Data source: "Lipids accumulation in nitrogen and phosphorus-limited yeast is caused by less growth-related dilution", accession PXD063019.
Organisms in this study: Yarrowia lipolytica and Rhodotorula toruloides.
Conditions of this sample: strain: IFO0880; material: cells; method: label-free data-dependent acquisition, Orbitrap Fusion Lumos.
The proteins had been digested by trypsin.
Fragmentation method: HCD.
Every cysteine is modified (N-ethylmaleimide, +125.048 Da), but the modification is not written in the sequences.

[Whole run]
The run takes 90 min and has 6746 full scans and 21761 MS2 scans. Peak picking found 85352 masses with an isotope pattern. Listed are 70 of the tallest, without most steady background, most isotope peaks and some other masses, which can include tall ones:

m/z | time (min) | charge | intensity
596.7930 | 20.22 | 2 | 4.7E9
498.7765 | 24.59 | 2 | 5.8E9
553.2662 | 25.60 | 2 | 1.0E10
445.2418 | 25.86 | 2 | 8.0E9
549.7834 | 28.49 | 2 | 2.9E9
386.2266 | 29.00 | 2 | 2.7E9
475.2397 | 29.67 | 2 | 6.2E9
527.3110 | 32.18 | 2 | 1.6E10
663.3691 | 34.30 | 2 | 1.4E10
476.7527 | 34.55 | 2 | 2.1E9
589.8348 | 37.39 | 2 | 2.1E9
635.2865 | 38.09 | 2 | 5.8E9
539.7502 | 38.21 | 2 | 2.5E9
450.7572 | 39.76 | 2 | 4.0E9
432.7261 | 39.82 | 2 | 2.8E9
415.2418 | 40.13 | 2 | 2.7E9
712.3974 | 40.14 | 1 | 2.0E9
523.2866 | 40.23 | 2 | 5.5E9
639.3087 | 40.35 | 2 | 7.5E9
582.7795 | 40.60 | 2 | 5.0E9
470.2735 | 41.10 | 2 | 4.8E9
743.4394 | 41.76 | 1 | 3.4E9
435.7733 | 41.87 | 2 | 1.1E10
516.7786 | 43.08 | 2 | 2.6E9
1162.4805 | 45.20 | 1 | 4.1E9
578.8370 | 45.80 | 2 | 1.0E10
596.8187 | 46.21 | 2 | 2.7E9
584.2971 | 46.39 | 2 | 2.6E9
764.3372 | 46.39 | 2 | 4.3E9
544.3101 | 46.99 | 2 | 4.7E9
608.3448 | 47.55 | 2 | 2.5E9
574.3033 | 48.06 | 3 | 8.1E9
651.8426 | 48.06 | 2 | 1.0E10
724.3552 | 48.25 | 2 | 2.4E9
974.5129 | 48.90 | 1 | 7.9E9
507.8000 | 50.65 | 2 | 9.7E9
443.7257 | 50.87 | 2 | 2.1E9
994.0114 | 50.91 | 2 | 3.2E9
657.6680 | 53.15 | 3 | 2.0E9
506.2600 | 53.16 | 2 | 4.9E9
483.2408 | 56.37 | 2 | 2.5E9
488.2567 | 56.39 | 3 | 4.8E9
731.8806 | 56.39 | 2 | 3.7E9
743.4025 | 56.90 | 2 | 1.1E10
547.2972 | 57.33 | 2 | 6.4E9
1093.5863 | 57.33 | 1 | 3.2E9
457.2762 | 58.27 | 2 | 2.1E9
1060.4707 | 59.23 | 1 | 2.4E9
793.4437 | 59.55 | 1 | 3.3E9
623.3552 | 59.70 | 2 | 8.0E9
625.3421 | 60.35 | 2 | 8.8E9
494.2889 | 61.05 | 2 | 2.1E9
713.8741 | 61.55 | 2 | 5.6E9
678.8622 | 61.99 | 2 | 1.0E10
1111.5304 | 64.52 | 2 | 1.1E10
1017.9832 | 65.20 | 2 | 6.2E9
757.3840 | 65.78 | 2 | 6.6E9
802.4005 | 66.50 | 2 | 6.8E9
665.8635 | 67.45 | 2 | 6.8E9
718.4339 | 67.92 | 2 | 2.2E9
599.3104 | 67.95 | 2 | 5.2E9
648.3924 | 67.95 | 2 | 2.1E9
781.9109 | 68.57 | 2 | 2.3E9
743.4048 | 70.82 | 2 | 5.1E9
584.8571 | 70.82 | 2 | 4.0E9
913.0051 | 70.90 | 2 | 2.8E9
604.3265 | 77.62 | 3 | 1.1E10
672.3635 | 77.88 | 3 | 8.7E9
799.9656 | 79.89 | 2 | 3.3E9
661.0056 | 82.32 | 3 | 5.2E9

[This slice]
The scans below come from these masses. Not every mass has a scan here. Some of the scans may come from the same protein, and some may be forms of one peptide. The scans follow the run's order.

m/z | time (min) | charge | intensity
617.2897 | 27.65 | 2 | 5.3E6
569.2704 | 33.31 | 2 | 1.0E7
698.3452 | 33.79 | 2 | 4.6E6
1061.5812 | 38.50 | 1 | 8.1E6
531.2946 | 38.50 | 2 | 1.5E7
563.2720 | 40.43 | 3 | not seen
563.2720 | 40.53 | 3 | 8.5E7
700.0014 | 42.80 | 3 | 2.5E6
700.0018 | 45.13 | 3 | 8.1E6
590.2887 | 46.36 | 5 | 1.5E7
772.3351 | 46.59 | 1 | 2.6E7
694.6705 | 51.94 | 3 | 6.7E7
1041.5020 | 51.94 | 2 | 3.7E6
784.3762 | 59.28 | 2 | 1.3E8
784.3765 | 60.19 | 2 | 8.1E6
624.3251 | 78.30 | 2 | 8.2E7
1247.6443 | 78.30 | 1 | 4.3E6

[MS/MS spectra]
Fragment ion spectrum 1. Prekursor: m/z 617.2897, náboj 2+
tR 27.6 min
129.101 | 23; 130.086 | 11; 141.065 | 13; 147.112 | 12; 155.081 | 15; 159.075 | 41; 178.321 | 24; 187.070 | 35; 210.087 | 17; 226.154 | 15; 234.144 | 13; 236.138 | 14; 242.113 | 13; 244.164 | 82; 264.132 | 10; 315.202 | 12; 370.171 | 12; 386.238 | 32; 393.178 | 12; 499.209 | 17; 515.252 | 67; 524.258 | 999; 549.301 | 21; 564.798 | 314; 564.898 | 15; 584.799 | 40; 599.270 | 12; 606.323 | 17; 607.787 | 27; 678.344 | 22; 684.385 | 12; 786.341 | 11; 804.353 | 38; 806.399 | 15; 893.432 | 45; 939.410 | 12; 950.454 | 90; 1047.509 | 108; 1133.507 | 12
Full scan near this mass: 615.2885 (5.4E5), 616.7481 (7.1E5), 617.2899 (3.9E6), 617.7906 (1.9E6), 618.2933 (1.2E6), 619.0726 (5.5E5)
Peak annotations: 147.112 = y(1) +K, 244.164 = y(2) +P, 315.202 = y(3) +A, 549.301 = y(5) +SF, 678.344 = y(6) +E, 806.399 = y(7) +Q, 893.432 = y(8) +S, 950.454 = y(9) +G, 1047.509 = y(10) +P, 524.258 = y(10)(2+), 187.070 = b(2) +GE, 129.101 = y(1)-H2O, 130.086 = y(1)-NH3, 226.154 = y(2)-H2O, 515.252 = y(10)-H2O(2+), 159.075 = a(2), 155.081 = internal-PG, 242.113 = internal-PGS, 370.171 = internal-PGSQ, 499.209 = internal-PGSQE
Interpretation: GEPGSQESFAPK, probability 99%
Protein: Pre-mRNA-processing factor 17 (RHTO0S_01e03180g, A0A061ADK9)

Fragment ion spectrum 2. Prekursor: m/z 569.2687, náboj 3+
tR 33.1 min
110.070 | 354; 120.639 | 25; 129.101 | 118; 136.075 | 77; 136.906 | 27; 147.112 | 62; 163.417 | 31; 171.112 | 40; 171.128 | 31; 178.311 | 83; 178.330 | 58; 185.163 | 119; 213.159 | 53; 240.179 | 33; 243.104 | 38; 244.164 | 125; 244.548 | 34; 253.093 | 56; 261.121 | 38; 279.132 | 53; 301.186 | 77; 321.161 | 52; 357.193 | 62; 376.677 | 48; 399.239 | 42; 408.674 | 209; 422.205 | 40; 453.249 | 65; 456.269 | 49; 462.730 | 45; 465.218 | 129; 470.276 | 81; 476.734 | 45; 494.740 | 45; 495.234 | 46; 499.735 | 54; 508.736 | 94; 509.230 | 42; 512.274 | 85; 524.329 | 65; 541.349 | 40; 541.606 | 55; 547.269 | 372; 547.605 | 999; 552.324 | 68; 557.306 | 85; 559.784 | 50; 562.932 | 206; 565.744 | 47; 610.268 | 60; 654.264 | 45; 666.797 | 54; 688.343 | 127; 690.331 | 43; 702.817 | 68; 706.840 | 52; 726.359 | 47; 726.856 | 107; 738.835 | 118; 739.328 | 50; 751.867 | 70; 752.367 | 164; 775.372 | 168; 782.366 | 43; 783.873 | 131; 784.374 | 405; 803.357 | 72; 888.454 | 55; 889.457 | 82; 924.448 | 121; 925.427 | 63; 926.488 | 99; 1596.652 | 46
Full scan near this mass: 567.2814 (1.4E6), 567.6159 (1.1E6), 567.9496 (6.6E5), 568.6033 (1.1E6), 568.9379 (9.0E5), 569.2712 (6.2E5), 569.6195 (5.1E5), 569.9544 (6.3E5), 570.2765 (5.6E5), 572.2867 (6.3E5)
Peak annotations: 147.112 = y(1) +K, 244.164 = y(2) +P, 301.186 = y(3) +G, 557.306 = y(6) +ANA, 688.343 = y(7) +M, 775.372 = y(8) +S, 888.454 = y(9) +L, 726.359 = y(13)(2+), 783.873 = y(14)(2+) +D, 253.093 = b(2) +HD, 408.674 = b(6)(2+), 465.218 = b(7)(2+) +L, 508.736 = b(8)(2+) +S, 666.797 = b(11)(2+) +MAN, 129.101 = y(1)-H2O, 499.735 = b(8)-H2O(2+), 565.744 = b(9)-NH3(2+), 547.269 = precursor-CH4SO(3+), 562.932 = precursor-NH3(3+), 110.070 = immonium H, 136.075 = immonium Y, 547.605 = precursor-CH4SO(3+) M+1, 726.856 = y(13)(2+) M+1, 784.374 = y(14)(2+) M+1, 889.457 = y(9) M+1
Interpretation: HDRPYM(+15.99)LSMANAGPK at M+2, probability 90%
Protein: peptidylprolyl isomerase (Rt10032_c13g5062, A0A511KMC5)

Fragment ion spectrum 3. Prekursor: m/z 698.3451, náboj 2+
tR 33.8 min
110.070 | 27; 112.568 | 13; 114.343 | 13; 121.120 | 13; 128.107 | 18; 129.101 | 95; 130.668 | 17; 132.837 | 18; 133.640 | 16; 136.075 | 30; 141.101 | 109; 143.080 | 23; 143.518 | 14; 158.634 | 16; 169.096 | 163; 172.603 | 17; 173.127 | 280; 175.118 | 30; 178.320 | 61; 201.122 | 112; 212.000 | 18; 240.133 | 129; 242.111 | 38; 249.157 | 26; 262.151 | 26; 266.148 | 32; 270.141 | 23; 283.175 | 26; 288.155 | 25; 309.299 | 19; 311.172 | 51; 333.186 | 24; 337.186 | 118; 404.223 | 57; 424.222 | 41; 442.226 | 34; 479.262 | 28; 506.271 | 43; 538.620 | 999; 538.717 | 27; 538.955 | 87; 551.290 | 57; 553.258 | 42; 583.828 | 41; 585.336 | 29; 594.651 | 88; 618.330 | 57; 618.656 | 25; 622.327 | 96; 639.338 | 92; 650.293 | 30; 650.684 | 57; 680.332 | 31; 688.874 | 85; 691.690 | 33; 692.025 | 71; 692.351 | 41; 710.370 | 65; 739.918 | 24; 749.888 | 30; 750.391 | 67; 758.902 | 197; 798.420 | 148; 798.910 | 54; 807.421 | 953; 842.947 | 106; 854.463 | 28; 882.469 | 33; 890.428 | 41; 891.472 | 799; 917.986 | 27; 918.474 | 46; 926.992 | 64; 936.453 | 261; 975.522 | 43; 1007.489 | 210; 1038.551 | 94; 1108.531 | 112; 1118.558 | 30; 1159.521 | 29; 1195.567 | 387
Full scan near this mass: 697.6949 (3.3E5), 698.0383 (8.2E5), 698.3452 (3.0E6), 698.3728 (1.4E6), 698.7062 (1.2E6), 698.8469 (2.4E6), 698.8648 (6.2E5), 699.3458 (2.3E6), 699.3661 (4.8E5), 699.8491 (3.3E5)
Peak annotations: 175.118 = y(1) +R, 262.151 = y(2) +S, 333.186 = y(3) +A, 404.223 = y(4) +A, 551.290 = y(5) +F, 622.327 = y(6) +A, 750.391 = y(7) +Q, 936.453 = y(9) +EG, 1007.489 = y(10) +A, 1108.531 = y(11) +T, 1195.567 = y(12) +S, 201.122 = b(2) +TV, 288.155 = b(3) +S, 270.141 = b(3)-H2O, 442.226 = b(5)-H2O, 173.127 = a(2)
Interpretation: TVSTAEGQAFAASR, probability 99%
Protein: BY PROTMAP: gi|342321243|gb|EGU13177.1| Septin [Rhodotorula glutinis ATCC 204091] (FGENESH: predicted gene_9.469, A0A0K3CKP7)

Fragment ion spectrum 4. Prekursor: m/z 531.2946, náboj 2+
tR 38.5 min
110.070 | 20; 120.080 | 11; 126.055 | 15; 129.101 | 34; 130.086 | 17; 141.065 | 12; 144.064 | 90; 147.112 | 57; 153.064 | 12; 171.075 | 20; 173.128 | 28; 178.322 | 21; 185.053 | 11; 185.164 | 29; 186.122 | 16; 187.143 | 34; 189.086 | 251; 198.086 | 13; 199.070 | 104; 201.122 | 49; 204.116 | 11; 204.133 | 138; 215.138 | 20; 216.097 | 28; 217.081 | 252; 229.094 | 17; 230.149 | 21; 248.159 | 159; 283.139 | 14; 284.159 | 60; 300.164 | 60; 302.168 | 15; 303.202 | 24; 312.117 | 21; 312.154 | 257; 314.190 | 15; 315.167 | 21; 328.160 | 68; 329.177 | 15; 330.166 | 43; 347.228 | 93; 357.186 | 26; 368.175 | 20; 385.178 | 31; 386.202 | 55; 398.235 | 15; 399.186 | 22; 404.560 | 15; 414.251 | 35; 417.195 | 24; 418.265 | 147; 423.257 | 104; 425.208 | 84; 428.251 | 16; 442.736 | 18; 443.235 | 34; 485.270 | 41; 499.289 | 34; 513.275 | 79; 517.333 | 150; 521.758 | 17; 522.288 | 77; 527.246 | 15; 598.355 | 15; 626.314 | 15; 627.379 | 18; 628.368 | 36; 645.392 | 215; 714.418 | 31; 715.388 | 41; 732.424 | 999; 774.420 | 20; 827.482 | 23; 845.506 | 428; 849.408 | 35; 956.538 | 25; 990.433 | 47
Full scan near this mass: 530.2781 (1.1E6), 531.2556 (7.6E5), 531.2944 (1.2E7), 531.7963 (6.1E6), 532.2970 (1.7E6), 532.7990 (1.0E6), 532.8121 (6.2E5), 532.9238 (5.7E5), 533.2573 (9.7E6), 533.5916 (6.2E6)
Peak annotations: 147.112 = y(1) +K, 248.159 = y(2) +T, 347.228 = y(3) +V, 418.265 = y(4) +A, 517.333 = y(5) +V, 645.392 = y(6) +Q, 732.424 = y(7) +S, 845.506 = y(8) +L, 423.257 = y(8)(2+), 217.081 = b(2) +DT, 330.166 = b(3) +L, 417.195 = b(4) +S, 129.101 = y(1)-H2O, 130.086 = y(1)-NH3, 230.149 = y(2)-H2O, 627.379 = y(6)-H2O, 628.368 = y(6)-NH3, 314.190 = y(6)-H2O(2+), 714.418 = y(7)-H2O, 715.388 = y(7)-NH3, 414.251 = y(8)-H2O(2+), 199.070 = b(2)-H2O, 312.154 = b(3)-H2O, 399.186 = b(4)-H2O, 527.246 = b(5)-H2O, 626.314 = b(6)-H2O, 189.086 = a(2), 302.168 = a(3), 522.288 = precursor-H2O(2+), 173.128 = internal-LS-CO, 187.143 = internal-TL-CO, 198.086 = internal-SQ-H2O, 201.122 = internal-LS, 215.138 = internal-TL, 216.097 = internal-SQ, 315.167 = internal-SQV, 386.202 = internal-SQVA, 428.251 = internal-LSQV
Interpretation: DTLSQVAVTK, probability 99%
Protein: peptidylprolyl isomerase (Rt10032_c13g5062, A0A511KMC5)

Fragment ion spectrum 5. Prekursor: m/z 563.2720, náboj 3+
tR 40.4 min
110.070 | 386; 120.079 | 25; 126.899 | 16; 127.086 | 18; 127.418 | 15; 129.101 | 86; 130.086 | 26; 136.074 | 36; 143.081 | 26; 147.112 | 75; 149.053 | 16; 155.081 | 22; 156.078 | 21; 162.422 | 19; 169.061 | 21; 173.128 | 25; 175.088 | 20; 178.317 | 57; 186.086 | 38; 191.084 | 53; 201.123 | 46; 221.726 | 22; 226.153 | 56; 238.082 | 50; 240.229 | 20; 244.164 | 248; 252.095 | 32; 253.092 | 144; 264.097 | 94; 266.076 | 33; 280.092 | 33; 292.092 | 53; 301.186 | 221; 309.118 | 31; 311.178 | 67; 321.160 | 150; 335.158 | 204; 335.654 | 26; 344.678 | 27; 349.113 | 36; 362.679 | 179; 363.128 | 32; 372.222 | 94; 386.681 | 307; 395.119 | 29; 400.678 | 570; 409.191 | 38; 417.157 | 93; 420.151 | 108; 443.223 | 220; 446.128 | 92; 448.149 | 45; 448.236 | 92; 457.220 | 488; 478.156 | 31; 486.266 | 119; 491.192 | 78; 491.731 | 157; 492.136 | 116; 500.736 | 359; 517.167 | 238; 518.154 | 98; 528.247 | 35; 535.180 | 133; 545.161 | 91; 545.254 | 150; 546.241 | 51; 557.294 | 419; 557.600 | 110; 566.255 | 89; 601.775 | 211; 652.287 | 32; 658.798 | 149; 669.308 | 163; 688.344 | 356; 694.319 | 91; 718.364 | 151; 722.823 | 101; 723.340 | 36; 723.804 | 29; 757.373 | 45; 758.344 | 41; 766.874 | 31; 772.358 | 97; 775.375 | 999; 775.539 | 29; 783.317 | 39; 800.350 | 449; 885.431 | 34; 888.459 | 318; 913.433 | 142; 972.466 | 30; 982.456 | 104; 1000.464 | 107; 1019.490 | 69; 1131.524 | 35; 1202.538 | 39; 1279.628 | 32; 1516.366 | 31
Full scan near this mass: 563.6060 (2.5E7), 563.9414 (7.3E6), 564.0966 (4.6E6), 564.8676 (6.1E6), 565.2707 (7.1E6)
Peak annotations: 147.112 = y(1) +K, 244.164 = y(2) +P, 301.186 = y(3) +G, 372.222 = y(4) +A, 486.266 = y(5) +N, 688.344 = y(7) +MA, 344.678 = y(7)(2+), 775.375 = y(8) +S, 888.459 = y(9) +L, 1019.490 = y(10) +M, 1279.628 = y(12) +PY, 718.364 = y(13)(2+) +R, 253.092 = b(2) +HD, 409.191 = b(3) +R, 669.308 = b(5) +PY, 335.158 = b(5)(2+), 800.350 = b(6) +M, 400.678 = b(6)(2+), 913.433 = b(7) +L, 457.220 = b(7)(2+), 1000.464 = b(8) +S, 500.736 = b(8)(2+), 566.255 = b(9)(2+) +M, 1202.538 = b(10) +A, 601.775 = b(10)(2+), 658.798 = b(11)(2+) +N, 694.319 = b(12)(2+) +A, 722.823 = b(13)(2+) +G, 129.101 = y(1)-H2O, 130.086 = y(1)-NH3, 226.153 = y(2)-H2O, 757.373 = y(8)-H2O, 758.344 = y(8)-NH3, 766.874 = y(14)-H2O(2+), 652.287 = b(5)-NH3, 783.317 = b(6)-NH3, 982.456 = b(8)-H2O, 491.731 = b(8)-H2O(2+), 772.358 = a(6), 972.466 = a(8), 557.600 = precursor-NH3(3+), 127.086 = internal-GP-CO, 155.081 = internal-GP, 173.128 = internal-LS-CO, 186.086 = internal-AN, 201.123 = internal-LS, 110.070 = immonium H, 136.074 = immonium Y
Interpretation: HDRPYMLSMANAGPK, probability 99%
Protein: peptidylprolyl isomerase (Rt10032_c13g5062, A0A511KMC5)

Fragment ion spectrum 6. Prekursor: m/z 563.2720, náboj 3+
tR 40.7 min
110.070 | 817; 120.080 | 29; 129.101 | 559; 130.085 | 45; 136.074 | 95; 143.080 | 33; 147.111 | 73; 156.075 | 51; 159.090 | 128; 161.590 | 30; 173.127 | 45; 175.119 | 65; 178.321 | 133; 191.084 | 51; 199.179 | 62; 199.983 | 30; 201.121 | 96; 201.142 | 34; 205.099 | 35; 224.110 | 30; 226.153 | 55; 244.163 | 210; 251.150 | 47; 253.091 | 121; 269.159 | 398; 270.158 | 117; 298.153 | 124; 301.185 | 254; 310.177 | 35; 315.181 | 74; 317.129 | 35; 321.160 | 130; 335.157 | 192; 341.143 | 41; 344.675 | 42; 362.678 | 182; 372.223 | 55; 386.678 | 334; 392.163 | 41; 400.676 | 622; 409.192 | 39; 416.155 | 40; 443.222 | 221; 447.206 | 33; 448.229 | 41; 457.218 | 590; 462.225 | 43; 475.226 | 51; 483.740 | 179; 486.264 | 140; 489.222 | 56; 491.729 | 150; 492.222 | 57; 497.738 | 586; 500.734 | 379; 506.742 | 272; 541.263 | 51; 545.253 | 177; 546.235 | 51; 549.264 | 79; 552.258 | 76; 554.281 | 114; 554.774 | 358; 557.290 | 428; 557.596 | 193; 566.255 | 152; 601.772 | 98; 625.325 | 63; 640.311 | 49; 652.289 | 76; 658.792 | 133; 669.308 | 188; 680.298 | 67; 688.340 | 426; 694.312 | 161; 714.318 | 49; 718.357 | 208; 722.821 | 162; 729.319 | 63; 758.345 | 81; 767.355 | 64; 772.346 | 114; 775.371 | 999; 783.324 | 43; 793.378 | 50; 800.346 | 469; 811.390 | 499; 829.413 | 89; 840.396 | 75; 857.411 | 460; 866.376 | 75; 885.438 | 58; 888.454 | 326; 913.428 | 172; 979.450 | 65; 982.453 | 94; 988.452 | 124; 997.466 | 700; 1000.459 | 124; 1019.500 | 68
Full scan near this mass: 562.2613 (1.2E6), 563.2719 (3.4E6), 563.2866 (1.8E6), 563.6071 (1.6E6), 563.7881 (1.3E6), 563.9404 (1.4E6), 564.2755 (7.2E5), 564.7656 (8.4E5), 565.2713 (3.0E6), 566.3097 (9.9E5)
The same precursor as scan 5 and at about the same time. Recurring here: that scan's y(4), y(5), y(7), y(7)(2+), y(8), y(9), y(10) and y(13)(2+).
Peak annotations: 147.111 = y(1) +K, 244.163 = y(2) +P, 301.185 = y(3) +G, 372.223 = y(4) +A, 486.264 = y(5) +N, 688.340 = y(7) +MA, 344.675 = y(7)(2+), 775.371 = y(8) +S, 888.454 = y(9) +L, 1019.500 = y(10) +M, 640.311 = y(12)(2+) +PY, 718.357 = y(13)(2+) +R, 253.091 = b(2) +HD, 409.192 = b(3) +R, 205.099 = b(3)(2+), 669.308 = b(5) +PY, 335.157 = b(5)(2+), 800.346 = b(6) +M, 400.676 = b(6)(2+), 913.428 = b(7) +L, 457.218 = b(7)(2+), 1000.459 = b(8) +S, 500.734 = b(8)(2+), 566.255 = b(9)(2+) +M, 601.772 = b(10)(2+) +A, 658.792 = b(11)(2+) +N, 694.312 = b(12)(2+) +A, 722.821 = b(13)(2+) +G, 129.101 = y(1)-H2O, 130.085 = y(1)-NH3, 226.153 = y(2)-H2O, 758.345 = y(8)-NH3, 767.355 = y(14)-NH3(2+), 392.163 = b(3)-NH3, 489.222 = b(4)-NH3, 783.324 = b(6)-NH3, 982.453 = b(8)-H2O, 491.729 = b(8)-H2O(2+), 492.222 = b(8)-NH3(2+), 772.346 = a(6), 885.438 = a(7), 557.596 = precursor-NH3(3+), 173.127 = internal-LS-CO, 201.121 = internal-LS, 110.070 = immonium H, 136.074 = immonium Y
Interpretation: HDRPYMLSMANAGPK, probability 99%
Protein: peptidylprolyl isomerase (Rt10032_c13g5062, A0A511KMC5)

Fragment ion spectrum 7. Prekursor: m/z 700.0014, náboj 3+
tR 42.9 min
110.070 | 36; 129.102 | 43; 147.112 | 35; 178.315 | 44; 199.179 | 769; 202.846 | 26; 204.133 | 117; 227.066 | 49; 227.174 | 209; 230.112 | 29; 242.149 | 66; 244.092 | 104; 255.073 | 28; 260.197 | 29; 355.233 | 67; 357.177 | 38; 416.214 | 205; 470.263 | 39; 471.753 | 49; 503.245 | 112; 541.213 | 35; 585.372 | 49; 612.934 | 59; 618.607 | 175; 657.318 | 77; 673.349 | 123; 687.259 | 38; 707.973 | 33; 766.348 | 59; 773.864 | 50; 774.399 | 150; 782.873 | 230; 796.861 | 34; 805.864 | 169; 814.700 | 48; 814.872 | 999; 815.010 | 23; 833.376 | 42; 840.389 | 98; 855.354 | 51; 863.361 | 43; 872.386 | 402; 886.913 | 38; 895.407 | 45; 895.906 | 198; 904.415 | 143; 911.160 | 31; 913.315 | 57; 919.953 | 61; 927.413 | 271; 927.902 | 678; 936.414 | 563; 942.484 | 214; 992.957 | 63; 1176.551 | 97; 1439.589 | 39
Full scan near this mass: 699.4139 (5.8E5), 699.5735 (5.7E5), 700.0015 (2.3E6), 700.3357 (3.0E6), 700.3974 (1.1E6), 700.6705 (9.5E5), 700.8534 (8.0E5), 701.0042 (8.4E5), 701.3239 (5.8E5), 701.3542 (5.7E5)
Peak annotations: 147.112 = y(1) +K, 204.133 = y(2) +G, 416.214 = y(4) +PD, 503.245 = y(5) +S, 673.349 = y(7) +GL, 774.399 = y(8) +T, 942.484 = y(10) +PA, 471.753 = y(10)(2+), 1176.551 = y(12) +SM(+15.99), 657.318 = y(13)(2+) +H, 766.348 = y(15)(2+) +SM, 814.872 = y(16)(2+) +P, 872.386 = y(17)(2+) +D, 936.414 = y(18)(2+) +Q, 992.957 = y(19)(2+) +I, 227.174 = b(2) +LI, 355.233 = b(3) +Q, 470.263 = b(4) +D, 129.102 = y(1)-H2O, 782.873 = y(16)-CH4SO(2+), 805.864 = y(16)-H2O(2+), 840.389 = y(17)-CH4SO(2+), 904.415 = y(18)-CH4SO(2+), 927.413 = y(18)-H2O(2+), 927.902 = y(18)-NH3(2+), 833.376 = b(16)-NH3(2+), 199.179 = a(2), 230.112 = internal-ATG, 242.149 = internal-IQ, 244.092 = internal-QD, 357.177 = internal-IQD, 687.259 = internal-PSMHSM(+15.99), 110.070 = immonium H
Interpretation: LIQDPSMHSM(+15.99)PATGLSPDGK, probability 98%
Protein: Pre-mRNA-processing factor 17 (RHTO0S_01e03180g, A0A061ADK9)

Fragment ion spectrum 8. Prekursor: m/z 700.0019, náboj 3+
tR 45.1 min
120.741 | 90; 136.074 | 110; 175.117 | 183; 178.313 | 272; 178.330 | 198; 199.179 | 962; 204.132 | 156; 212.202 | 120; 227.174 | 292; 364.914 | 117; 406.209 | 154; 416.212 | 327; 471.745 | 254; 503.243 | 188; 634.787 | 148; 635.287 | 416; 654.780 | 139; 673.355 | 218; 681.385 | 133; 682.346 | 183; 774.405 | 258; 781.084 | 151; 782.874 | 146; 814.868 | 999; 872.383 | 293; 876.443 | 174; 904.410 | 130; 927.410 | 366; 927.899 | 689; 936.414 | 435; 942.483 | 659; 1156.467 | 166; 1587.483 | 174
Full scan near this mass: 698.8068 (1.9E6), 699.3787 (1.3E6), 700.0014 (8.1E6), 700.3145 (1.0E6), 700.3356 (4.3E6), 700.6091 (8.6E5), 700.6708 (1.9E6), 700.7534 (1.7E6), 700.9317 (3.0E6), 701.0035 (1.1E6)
The same precursor as scan 7, but 2 min later. Recurring here: that scan's y(5), y(7), y(8), y(10), y(10)(2+), y(16)(2+), y(17)(2+) and y(18)(2+).
Peak annotations: 204.132 = y(2) +GK, 416.212 = y(4) +PD, 503.243 = y(5) +S, 673.355 = y(7) +GL, 774.405 = y(8) +T, 942.483 = y(10) +PA, 471.745 = y(10)(2+), 814.868 = y(16)(2+), 872.383 = y(17)(2+) +D, 936.414 = y(18)(2+) +Q, 227.174 = b(2) +LI, 782.874 = y(16)-CH4SO(2+), 904.410 = y(18)-CH4SO(2+), 927.410 = y(18)-H2O(2+), 927.899 = y(18)-NH3(2+), 199.179 = a(2)
Interpretation: LIQDPSMHSM(+15.99)PATGLSPDGK, probability 50%; else LIQDPSM(+15.99)HSMPATGLSPDGK, probability 40%
Same sequence; the site is what is uncertain.
Protein: Pre-mRNA-processing factor 17 (RHTO0S_01e03180g, A0A061ADK9)

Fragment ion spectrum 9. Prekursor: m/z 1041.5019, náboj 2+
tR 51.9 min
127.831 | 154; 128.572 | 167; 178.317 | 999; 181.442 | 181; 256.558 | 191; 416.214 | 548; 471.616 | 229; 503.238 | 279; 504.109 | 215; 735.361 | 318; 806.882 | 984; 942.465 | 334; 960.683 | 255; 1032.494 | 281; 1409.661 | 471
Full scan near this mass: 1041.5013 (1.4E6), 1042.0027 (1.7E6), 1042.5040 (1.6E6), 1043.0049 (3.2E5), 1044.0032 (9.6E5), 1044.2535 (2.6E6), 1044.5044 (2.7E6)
Relative to scan 7, this peptide measures about 15.99 Da lighter. The peaks in common include that scan's y(4) and y(5). Shifted by that mass, divided by the ion's charge: scan 7's y(16)(2+) to 806.882.
Peak annotations: 416.214 = y(4), 503.238 = y(5) +S, 806.882 = y(16)(2+), 1409.661 = b(13), 1032.494 = precursor-H2O(2+)
Interpretation: LIQDPSMHSMPATGLSPDGK, probability 60%
Protein: Pre-mRNA-processing factor 17 (RHTO0S_01e03180g, A0A061ADK9), if the peptide is right

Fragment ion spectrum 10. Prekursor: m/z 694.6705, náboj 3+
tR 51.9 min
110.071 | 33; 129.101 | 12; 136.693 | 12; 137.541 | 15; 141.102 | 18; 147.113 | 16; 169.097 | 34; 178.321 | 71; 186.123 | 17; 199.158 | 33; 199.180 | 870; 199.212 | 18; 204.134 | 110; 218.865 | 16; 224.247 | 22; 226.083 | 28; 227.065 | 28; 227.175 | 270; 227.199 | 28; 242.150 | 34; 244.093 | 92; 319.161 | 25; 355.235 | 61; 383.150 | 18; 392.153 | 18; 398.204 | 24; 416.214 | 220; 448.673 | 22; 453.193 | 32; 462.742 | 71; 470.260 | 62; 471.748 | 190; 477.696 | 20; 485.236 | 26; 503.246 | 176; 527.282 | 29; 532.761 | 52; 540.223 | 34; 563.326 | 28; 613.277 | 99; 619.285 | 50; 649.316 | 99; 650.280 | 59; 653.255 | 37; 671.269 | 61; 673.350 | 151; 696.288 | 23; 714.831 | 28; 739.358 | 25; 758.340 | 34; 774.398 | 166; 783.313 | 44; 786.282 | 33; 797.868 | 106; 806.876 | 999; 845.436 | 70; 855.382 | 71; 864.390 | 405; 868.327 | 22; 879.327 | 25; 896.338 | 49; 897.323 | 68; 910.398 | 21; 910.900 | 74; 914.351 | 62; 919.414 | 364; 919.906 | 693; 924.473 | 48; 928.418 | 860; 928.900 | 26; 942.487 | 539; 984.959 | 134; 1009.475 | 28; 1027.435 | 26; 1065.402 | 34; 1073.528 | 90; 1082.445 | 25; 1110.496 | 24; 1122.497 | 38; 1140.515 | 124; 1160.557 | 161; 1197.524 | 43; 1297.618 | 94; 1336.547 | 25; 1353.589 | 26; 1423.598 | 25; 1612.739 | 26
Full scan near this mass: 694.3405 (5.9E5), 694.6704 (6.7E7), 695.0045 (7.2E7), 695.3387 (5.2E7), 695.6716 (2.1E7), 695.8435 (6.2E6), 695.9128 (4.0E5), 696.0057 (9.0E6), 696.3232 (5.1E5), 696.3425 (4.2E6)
Against scan 7, this peptide measures about 15.99 Da lighter. Shared peaks include that scan's y(1), y(2), y(4), y(5), y(7), y(8), y(10) and y(10)(2+). Shifted by that mass, divided by the ion's charge: scan 7's y(12) to 1160.557, y(13)(2+) to 649.316, y(16)(2+) to 806.876, y(17)(2+) to 864.390, y(18)(2+) to 928.418.
Peak annotations: 147.113 = y(1) +K, 204.134 = y(2) +G, 319.161 = y(3) +D, 416.214 = y(4) +P, 503.246 = y(5) +S, 673.350 = y(7) +GL, 774.398 = y(8) +T, 845.436 = y(9) +A, 942.487 = y(10) +P, 471.748 = y(10)(2+), 1073.528 = y(11) +M, 1160.557 = y(12) +S, 1297.618 = y(13) +H, 649.316 = y(13)(2+), 714.831 = y(14)(2+) +M, 1612.739 = y(16) +PS, 806.876 = y(16)(2+), 864.390 = y(17)(2+) +D, 928.418 = y(18)(2+) +Q, 984.959 = y(19)(2+) +I, 227.175 = b(2) +LI, 355.235 = b(3) +Q, 470.260 = b(4) +D, 1009.475 = b(9), 1140.515 = b(10) +M, 619.285 = b(11)(2+) +P, 129.101 = y(1)-H2O, 186.123 = y(2)-H2O, 398.204 = y(4)-H2O, 485.236 = y(5)-H2O, 924.473 = y(10)-H2O, 462.742 = y(10)-H2O(2+), 797.868 = y(16)-H2O(2+), 855.382 = y(17)-H2O(2+), 919.414 = y(18)-H2O(2+), 919.906 = y(18)-NH3(2+), 1122.497 = b(10)-H2O, 199.180 = a(2), 141.102 = internal-PA-CO, 169.097 = internal-PA, 242.150 = internal-IQ, 244.093 = internal-QD, 453.193 = internal-PSMH, 527.282 = internal-PATGLS, 540.223 = internal-PSMHS, 110.071 = immonium H
Interpretation: LIQDPSMHSMPATGLSPDGK, probability 99%
Protein: Pre-mRNA-processing factor 17 (RHTO0S_01e03180g, A0A061ADK9)

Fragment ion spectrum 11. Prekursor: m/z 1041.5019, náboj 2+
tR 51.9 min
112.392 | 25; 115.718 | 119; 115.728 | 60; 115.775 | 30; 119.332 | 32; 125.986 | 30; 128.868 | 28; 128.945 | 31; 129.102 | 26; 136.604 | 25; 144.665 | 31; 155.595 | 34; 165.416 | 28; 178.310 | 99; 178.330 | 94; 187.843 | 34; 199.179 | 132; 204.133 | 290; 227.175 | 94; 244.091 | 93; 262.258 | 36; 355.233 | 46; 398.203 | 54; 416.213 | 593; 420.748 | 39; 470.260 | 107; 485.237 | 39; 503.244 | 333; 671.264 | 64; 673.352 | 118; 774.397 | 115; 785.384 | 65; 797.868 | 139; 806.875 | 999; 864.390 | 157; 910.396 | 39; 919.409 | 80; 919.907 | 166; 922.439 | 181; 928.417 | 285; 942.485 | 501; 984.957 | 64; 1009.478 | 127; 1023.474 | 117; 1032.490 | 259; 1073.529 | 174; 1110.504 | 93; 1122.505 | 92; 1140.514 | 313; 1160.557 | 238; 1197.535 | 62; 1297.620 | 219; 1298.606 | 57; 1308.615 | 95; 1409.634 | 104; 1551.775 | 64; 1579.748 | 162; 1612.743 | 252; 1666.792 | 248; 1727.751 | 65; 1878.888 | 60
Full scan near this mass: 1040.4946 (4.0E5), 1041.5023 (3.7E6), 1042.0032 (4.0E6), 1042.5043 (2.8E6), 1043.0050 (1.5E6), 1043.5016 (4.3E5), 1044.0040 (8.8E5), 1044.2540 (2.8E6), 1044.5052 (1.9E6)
The same neutral mass as scan 10, at another charge and at about the same time. Recurring here: scan 10's y(11), y(12), y(13), y(16), y(16)(2+), y(17)(2+), y(18)(2+) and y(19)(2+).
Peak annotations: 204.133 = y(2) +GK, 416.213 = y(4) +PD, 503.244 = y(5) +S, 673.352 = y(7) +GL, 774.397 = y(8) +T, 942.485 = y(10) +PA, 1073.529 = y(11) +M, 1160.557 = y(12) +S, 1297.620 = y(13) +H, 1612.743 = y(16) +PSM, 806.875 = y(16)(2+), 1727.751 = y(17) +D, 864.390 = y(17)(2+), 928.417 = y(18)(2+) +Q, 984.957 = y(19)(2+) +I, 227.175 = b(2) +LI, 355.233 = b(3) +Q, 470.260 = b(4) +D, 785.384 = b(7) +PSM, 922.439 = b(8) +H, 1009.478 = b(9) +S, 1140.514 = b(10) +M, 1308.615 = b(12) +PA, 1579.748 = b(15) +TGL, 1666.792 = b(16) +S, 1878.888 = b(18) +PD, 129.102 = y(1)-H2O, 398.203 = y(4)-H2O, 485.237 = y(5)-H2O, 797.868 = y(16)-H2O(2+), 919.409 = y(18)-H2O(2+), 919.907 = y(18)-NH3(2+), 1122.505 = b(10)-H2O, 199.179 = a(2), 1032.490 = precursor-H2O(2+), 244.091 = internal-QD, 671.264 = internal-PSMHSM
Interpretation: LIQDPSMHSMPATGLSPDGK, probability 99%
Protein: Pre-mRNA-processing factor 17 (RHTO0S_01e03180g, A0A061ADK9)

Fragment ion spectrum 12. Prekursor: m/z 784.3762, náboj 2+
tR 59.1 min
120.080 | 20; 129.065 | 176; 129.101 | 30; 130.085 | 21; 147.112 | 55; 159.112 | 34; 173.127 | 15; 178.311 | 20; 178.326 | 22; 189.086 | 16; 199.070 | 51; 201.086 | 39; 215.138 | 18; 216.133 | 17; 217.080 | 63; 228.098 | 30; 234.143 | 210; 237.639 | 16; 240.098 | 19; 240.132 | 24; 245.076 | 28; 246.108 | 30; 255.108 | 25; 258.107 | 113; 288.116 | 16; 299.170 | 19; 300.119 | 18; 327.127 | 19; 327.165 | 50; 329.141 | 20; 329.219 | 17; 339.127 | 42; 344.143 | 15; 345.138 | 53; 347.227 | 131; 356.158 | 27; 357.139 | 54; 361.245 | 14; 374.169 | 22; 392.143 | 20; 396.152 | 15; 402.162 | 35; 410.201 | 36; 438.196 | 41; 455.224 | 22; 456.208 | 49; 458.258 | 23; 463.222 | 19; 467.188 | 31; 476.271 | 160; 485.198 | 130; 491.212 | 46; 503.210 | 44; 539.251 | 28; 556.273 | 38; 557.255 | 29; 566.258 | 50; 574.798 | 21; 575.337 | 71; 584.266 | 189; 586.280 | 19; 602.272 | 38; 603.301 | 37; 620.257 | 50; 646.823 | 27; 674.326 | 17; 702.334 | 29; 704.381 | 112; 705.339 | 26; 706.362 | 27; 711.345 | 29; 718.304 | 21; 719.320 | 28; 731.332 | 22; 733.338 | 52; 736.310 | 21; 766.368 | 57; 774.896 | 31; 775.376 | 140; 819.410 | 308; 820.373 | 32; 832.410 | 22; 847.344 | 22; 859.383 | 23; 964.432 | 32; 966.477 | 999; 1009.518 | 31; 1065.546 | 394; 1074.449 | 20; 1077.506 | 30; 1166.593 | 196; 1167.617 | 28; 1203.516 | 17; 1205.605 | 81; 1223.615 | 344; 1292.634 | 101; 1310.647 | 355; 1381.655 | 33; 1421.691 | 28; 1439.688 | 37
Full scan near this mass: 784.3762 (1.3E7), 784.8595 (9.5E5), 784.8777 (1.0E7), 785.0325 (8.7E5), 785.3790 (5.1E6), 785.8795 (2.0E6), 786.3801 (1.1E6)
Peak annotations: 147.112 = y(1) +K, 234.143 = y(2) +S, 347.227 = y(3) +I, 476.271 = y(4) +E, 575.337 = y(5) +V, 704.381 = y(6) +E, 819.410 = y(7) +D, 410.201 = y(7)(2+), 966.477 = y(8) +F, 1065.546 = y(9) +V, 1166.593 = y(10) +T, 1223.615 = y(11) +G, 1310.647 = y(12) +S, 1439.688 = y(13) +E, 129.065 = b(2) +GA, 258.107 = b(3) +E, 345.138 = b(4) +S, 402.162 = b(5) +G, 503.210 = b(6) +T, 602.272 = b(7) +V, 129.101 = y(1)-H2O, 130.085 = y(1)-NH3, 216.133 = y(2)-H2O, 329.219 = y(3)-H2O, 458.258 = y(4)-H2O, 574.798 = y(10)-H2O(2+), 1205.605 = y(11)-H2O, 603.301 = y(11)-H2O(2+), 1292.634 = y(12)-H2O, 646.823 = y(12)-H2O(2+), 1421.691 = y(13)-H2O, 711.345 = y(13)-H2O(2+), 240.098 = b(3)-H2O, 327.127 = b(4)-H2O, 485.198 = b(6)-H2O, 584.266 = b(7)-H2O, 731.332 = b(8)-H2O, 1203.516 = b(12)-H2O, 374.169 = a(5), 775.376 = precursor-H2O(2+), 189.086 = internal-ES-CO, 199.070 = internal-ES-H2O, 201.086 = internal-AE, 217.080 = internal-ES, 228.098 = internal-SGT-H2O, 245.076 = internal-DE, 246.108 = internal-SGT, 288.116 = internal-AES, 344.143 = internal-DEV, 392.143 = internal-FDE, 491.212 = internal-VFDE, 120.080 = immonium F
Interpretation: GAESGTVFDEVEISK, probability 99%
Protein: DUF866-domain-containing protein (AAT19DRAFT_13799, A0A2T0A9S7)

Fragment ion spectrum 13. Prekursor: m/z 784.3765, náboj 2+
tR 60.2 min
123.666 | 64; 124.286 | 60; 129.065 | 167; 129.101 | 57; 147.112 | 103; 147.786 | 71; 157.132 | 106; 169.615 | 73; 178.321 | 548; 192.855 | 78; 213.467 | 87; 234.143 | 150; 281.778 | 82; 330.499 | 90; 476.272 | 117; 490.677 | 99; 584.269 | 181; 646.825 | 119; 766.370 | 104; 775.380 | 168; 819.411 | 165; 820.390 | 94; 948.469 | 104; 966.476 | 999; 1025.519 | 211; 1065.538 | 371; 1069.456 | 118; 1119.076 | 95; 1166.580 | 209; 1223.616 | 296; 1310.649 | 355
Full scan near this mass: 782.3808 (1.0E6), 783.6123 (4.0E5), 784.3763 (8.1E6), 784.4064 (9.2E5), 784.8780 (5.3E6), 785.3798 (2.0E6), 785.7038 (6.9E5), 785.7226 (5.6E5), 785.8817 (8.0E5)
The same precursor as scan 12. Shared peaks include scan 12's y(2), y(4), y(7), y(8), y(9), y(10), y(11) and y(12).
Peak annotations: 147.112 = y(1) +K, 234.143 = y(2) +S, 476.272 = y(4) +EI, 819.411 = y(7) +DEV, 966.476 = y(8) +F, 1065.538 = y(9) +V, 1166.580 = y(10) +T, 1223.616 = y(11) +G, 1310.649 = y(12) +S, 129.065 = b(2) +GA, 129.101 = y(1)-H2O, 948.469 = y(8)-H2O, 646.825 = y(12)-H2O(2+), 584.269 = b(7)-H2O, 775.380 = precursor-H2O(2+)
Interpretation: GAESGTVFDEVEISK, probability 99%
Protein: DUF866-domain-containing protein (AAT19DRAFT_13799, A0A2T0A9S7)

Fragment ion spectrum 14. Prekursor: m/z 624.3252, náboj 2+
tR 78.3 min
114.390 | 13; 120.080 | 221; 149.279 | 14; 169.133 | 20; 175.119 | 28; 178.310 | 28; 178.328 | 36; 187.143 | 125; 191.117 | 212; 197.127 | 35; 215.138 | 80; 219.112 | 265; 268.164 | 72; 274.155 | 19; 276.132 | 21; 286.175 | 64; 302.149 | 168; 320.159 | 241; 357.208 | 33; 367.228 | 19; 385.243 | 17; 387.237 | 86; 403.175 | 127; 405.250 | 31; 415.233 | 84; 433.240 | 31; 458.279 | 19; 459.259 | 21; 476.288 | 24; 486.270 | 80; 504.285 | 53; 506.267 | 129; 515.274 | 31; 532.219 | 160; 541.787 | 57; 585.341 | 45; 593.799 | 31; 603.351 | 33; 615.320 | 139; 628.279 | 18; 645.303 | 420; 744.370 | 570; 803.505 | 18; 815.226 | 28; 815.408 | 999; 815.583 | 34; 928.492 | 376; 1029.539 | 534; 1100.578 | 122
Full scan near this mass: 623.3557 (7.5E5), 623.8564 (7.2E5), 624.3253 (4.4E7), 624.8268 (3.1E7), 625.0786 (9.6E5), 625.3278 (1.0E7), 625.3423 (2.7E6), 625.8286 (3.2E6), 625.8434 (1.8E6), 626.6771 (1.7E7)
Peak annotations: 175.119 = y(1) +R, 403.175 = y(2) +C, 532.219 = y(3) +E, 645.303 = y(4) +L, 744.370 = y(5) +V, 815.408 = y(6) +A, 928.492 = y(7) +L, 1029.539 = y(8) +T, 515.274 = y(8)(2+), 1100.578 = y(9) +A, 219.112 = b(2) +FA, 320.159 = b(3) +T, 433.240 = b(4) +L, 504.285 = b(5) +A, 603.351 = b(6) +V, 628.279 = y(4)-NH3, 506.267 = y(8)-H2O(2+), 541.787 = y(9)-H2O(2+), 302.149 = b(3)-H2O, 415.233 = b(4)-H2O, 486.270 = b(5)-H2O, 585.341 = b(6)-H2O, 191.117 = a(2), 405.250 = a(4), 476.288 = a(5), 615.320 = precursor-H2O(2+), 187.143 = internal-TL-CO, 197.127 = internal-TL-H2O, 215.138 = internal-TL, 268.164 = internal-ATL-H2O, 286.175 = internal-ATL, 385.243 = internal-TLAV, 120.080 = immonium F
Interpretation: FATLAVLECR, probability 99%
Protein: DUF866-domain-containing protein (AAT19DRAFT_13799, A0A2T0A9S7)

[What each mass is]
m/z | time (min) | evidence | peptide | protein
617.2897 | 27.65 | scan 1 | GEPGSQESFAPK | Pre-mRNA-processing factor 17 (A0A061ADK9)
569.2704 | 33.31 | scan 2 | HDRPYM(+15.99)LSMANAGPK at M+2 | peptidylprolyl isomerase (A0A511KMC5)
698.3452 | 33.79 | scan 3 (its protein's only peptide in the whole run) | TVSTAEGQAFAASR | BY PROTMAP: gi|342321243|gb|EGU13177.1| Septin [Rhodotorula glutinis ATCC 204091] (A0A0K3CKP7) (rests on one peptide)
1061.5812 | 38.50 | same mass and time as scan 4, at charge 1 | DTLSQVAVTK | peptidylprolyl isomerase (A0A511KMC5)
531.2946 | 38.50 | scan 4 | DTLSQVAVTK | peptidylprolyl isomerase (A0A511KMC5)
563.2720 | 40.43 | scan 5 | HDRPYMLSMANAGPK | peptidylprolyl isomerase (A0A511KMC5)
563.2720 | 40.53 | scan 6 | HDRPYMLSMANAGPK | peptidylprolyl isomerase (A0A511KMC5)
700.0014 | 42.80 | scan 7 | LIQDPSMHSM(+15.99)PATGLSPDGK | Pre-mRNA-processing factor 17 (A0A061ADK9)
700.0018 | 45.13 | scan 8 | LIQDPSMHSM(+15.99)PATGLSPDGK (site uncertain) | Pre-mRNA-processing factor 17 (A0A061ADK9)
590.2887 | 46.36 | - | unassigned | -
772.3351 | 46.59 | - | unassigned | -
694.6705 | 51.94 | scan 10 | LIQDPSMHSMPATGLSPDGK | Pre-mRNA-processing factor 17 (A0A061ADK9)
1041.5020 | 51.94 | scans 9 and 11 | LIQDPSMHSMPATGLSPDGK | Pre-mRNA-processing factor 17 (A0A061ADK9)
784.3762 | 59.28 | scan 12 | GAESGTVFDEVEISK | DUF866-domain-containing protein (A0A2T0A9S7)
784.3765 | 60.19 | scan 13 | GAESGTVFDEVEISK | DUF866-domain-containing protein (A0A2T0A9S7)
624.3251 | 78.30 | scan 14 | FATLAVLECR | DUF866-domain-containing protein (A0A2T0A9S7)
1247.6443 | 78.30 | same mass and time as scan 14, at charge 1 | FATLAVLECR | DUF866-domain-containing protein (A0A2T0A9S7)

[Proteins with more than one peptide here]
- Scans 1, 7, 8, 10 and 11: 2 peptides of Pre-mRNA-processing factor 17 (RHTO0S_01e03180g, A0A061ADK9). These scans cover residues 337-348 and 523-542 of its 647 residues. Scan 9 may belong here too.
- Scans 2, 4, 5 and 6: 2 peptides of peptidylprolyl isomerase (Rt10032_c13g5062, A0A511KMC5). These scans cover residues 99-108 and 604-618 of its 677 residues.
- Scans 12, 13 and 14: 2 peptides of DUF866-domain-containing protein (AAT19DRAFT_13799, A0A2T0A9S7). These scans cover residues 123-132 and 149-163 of its 191 residues.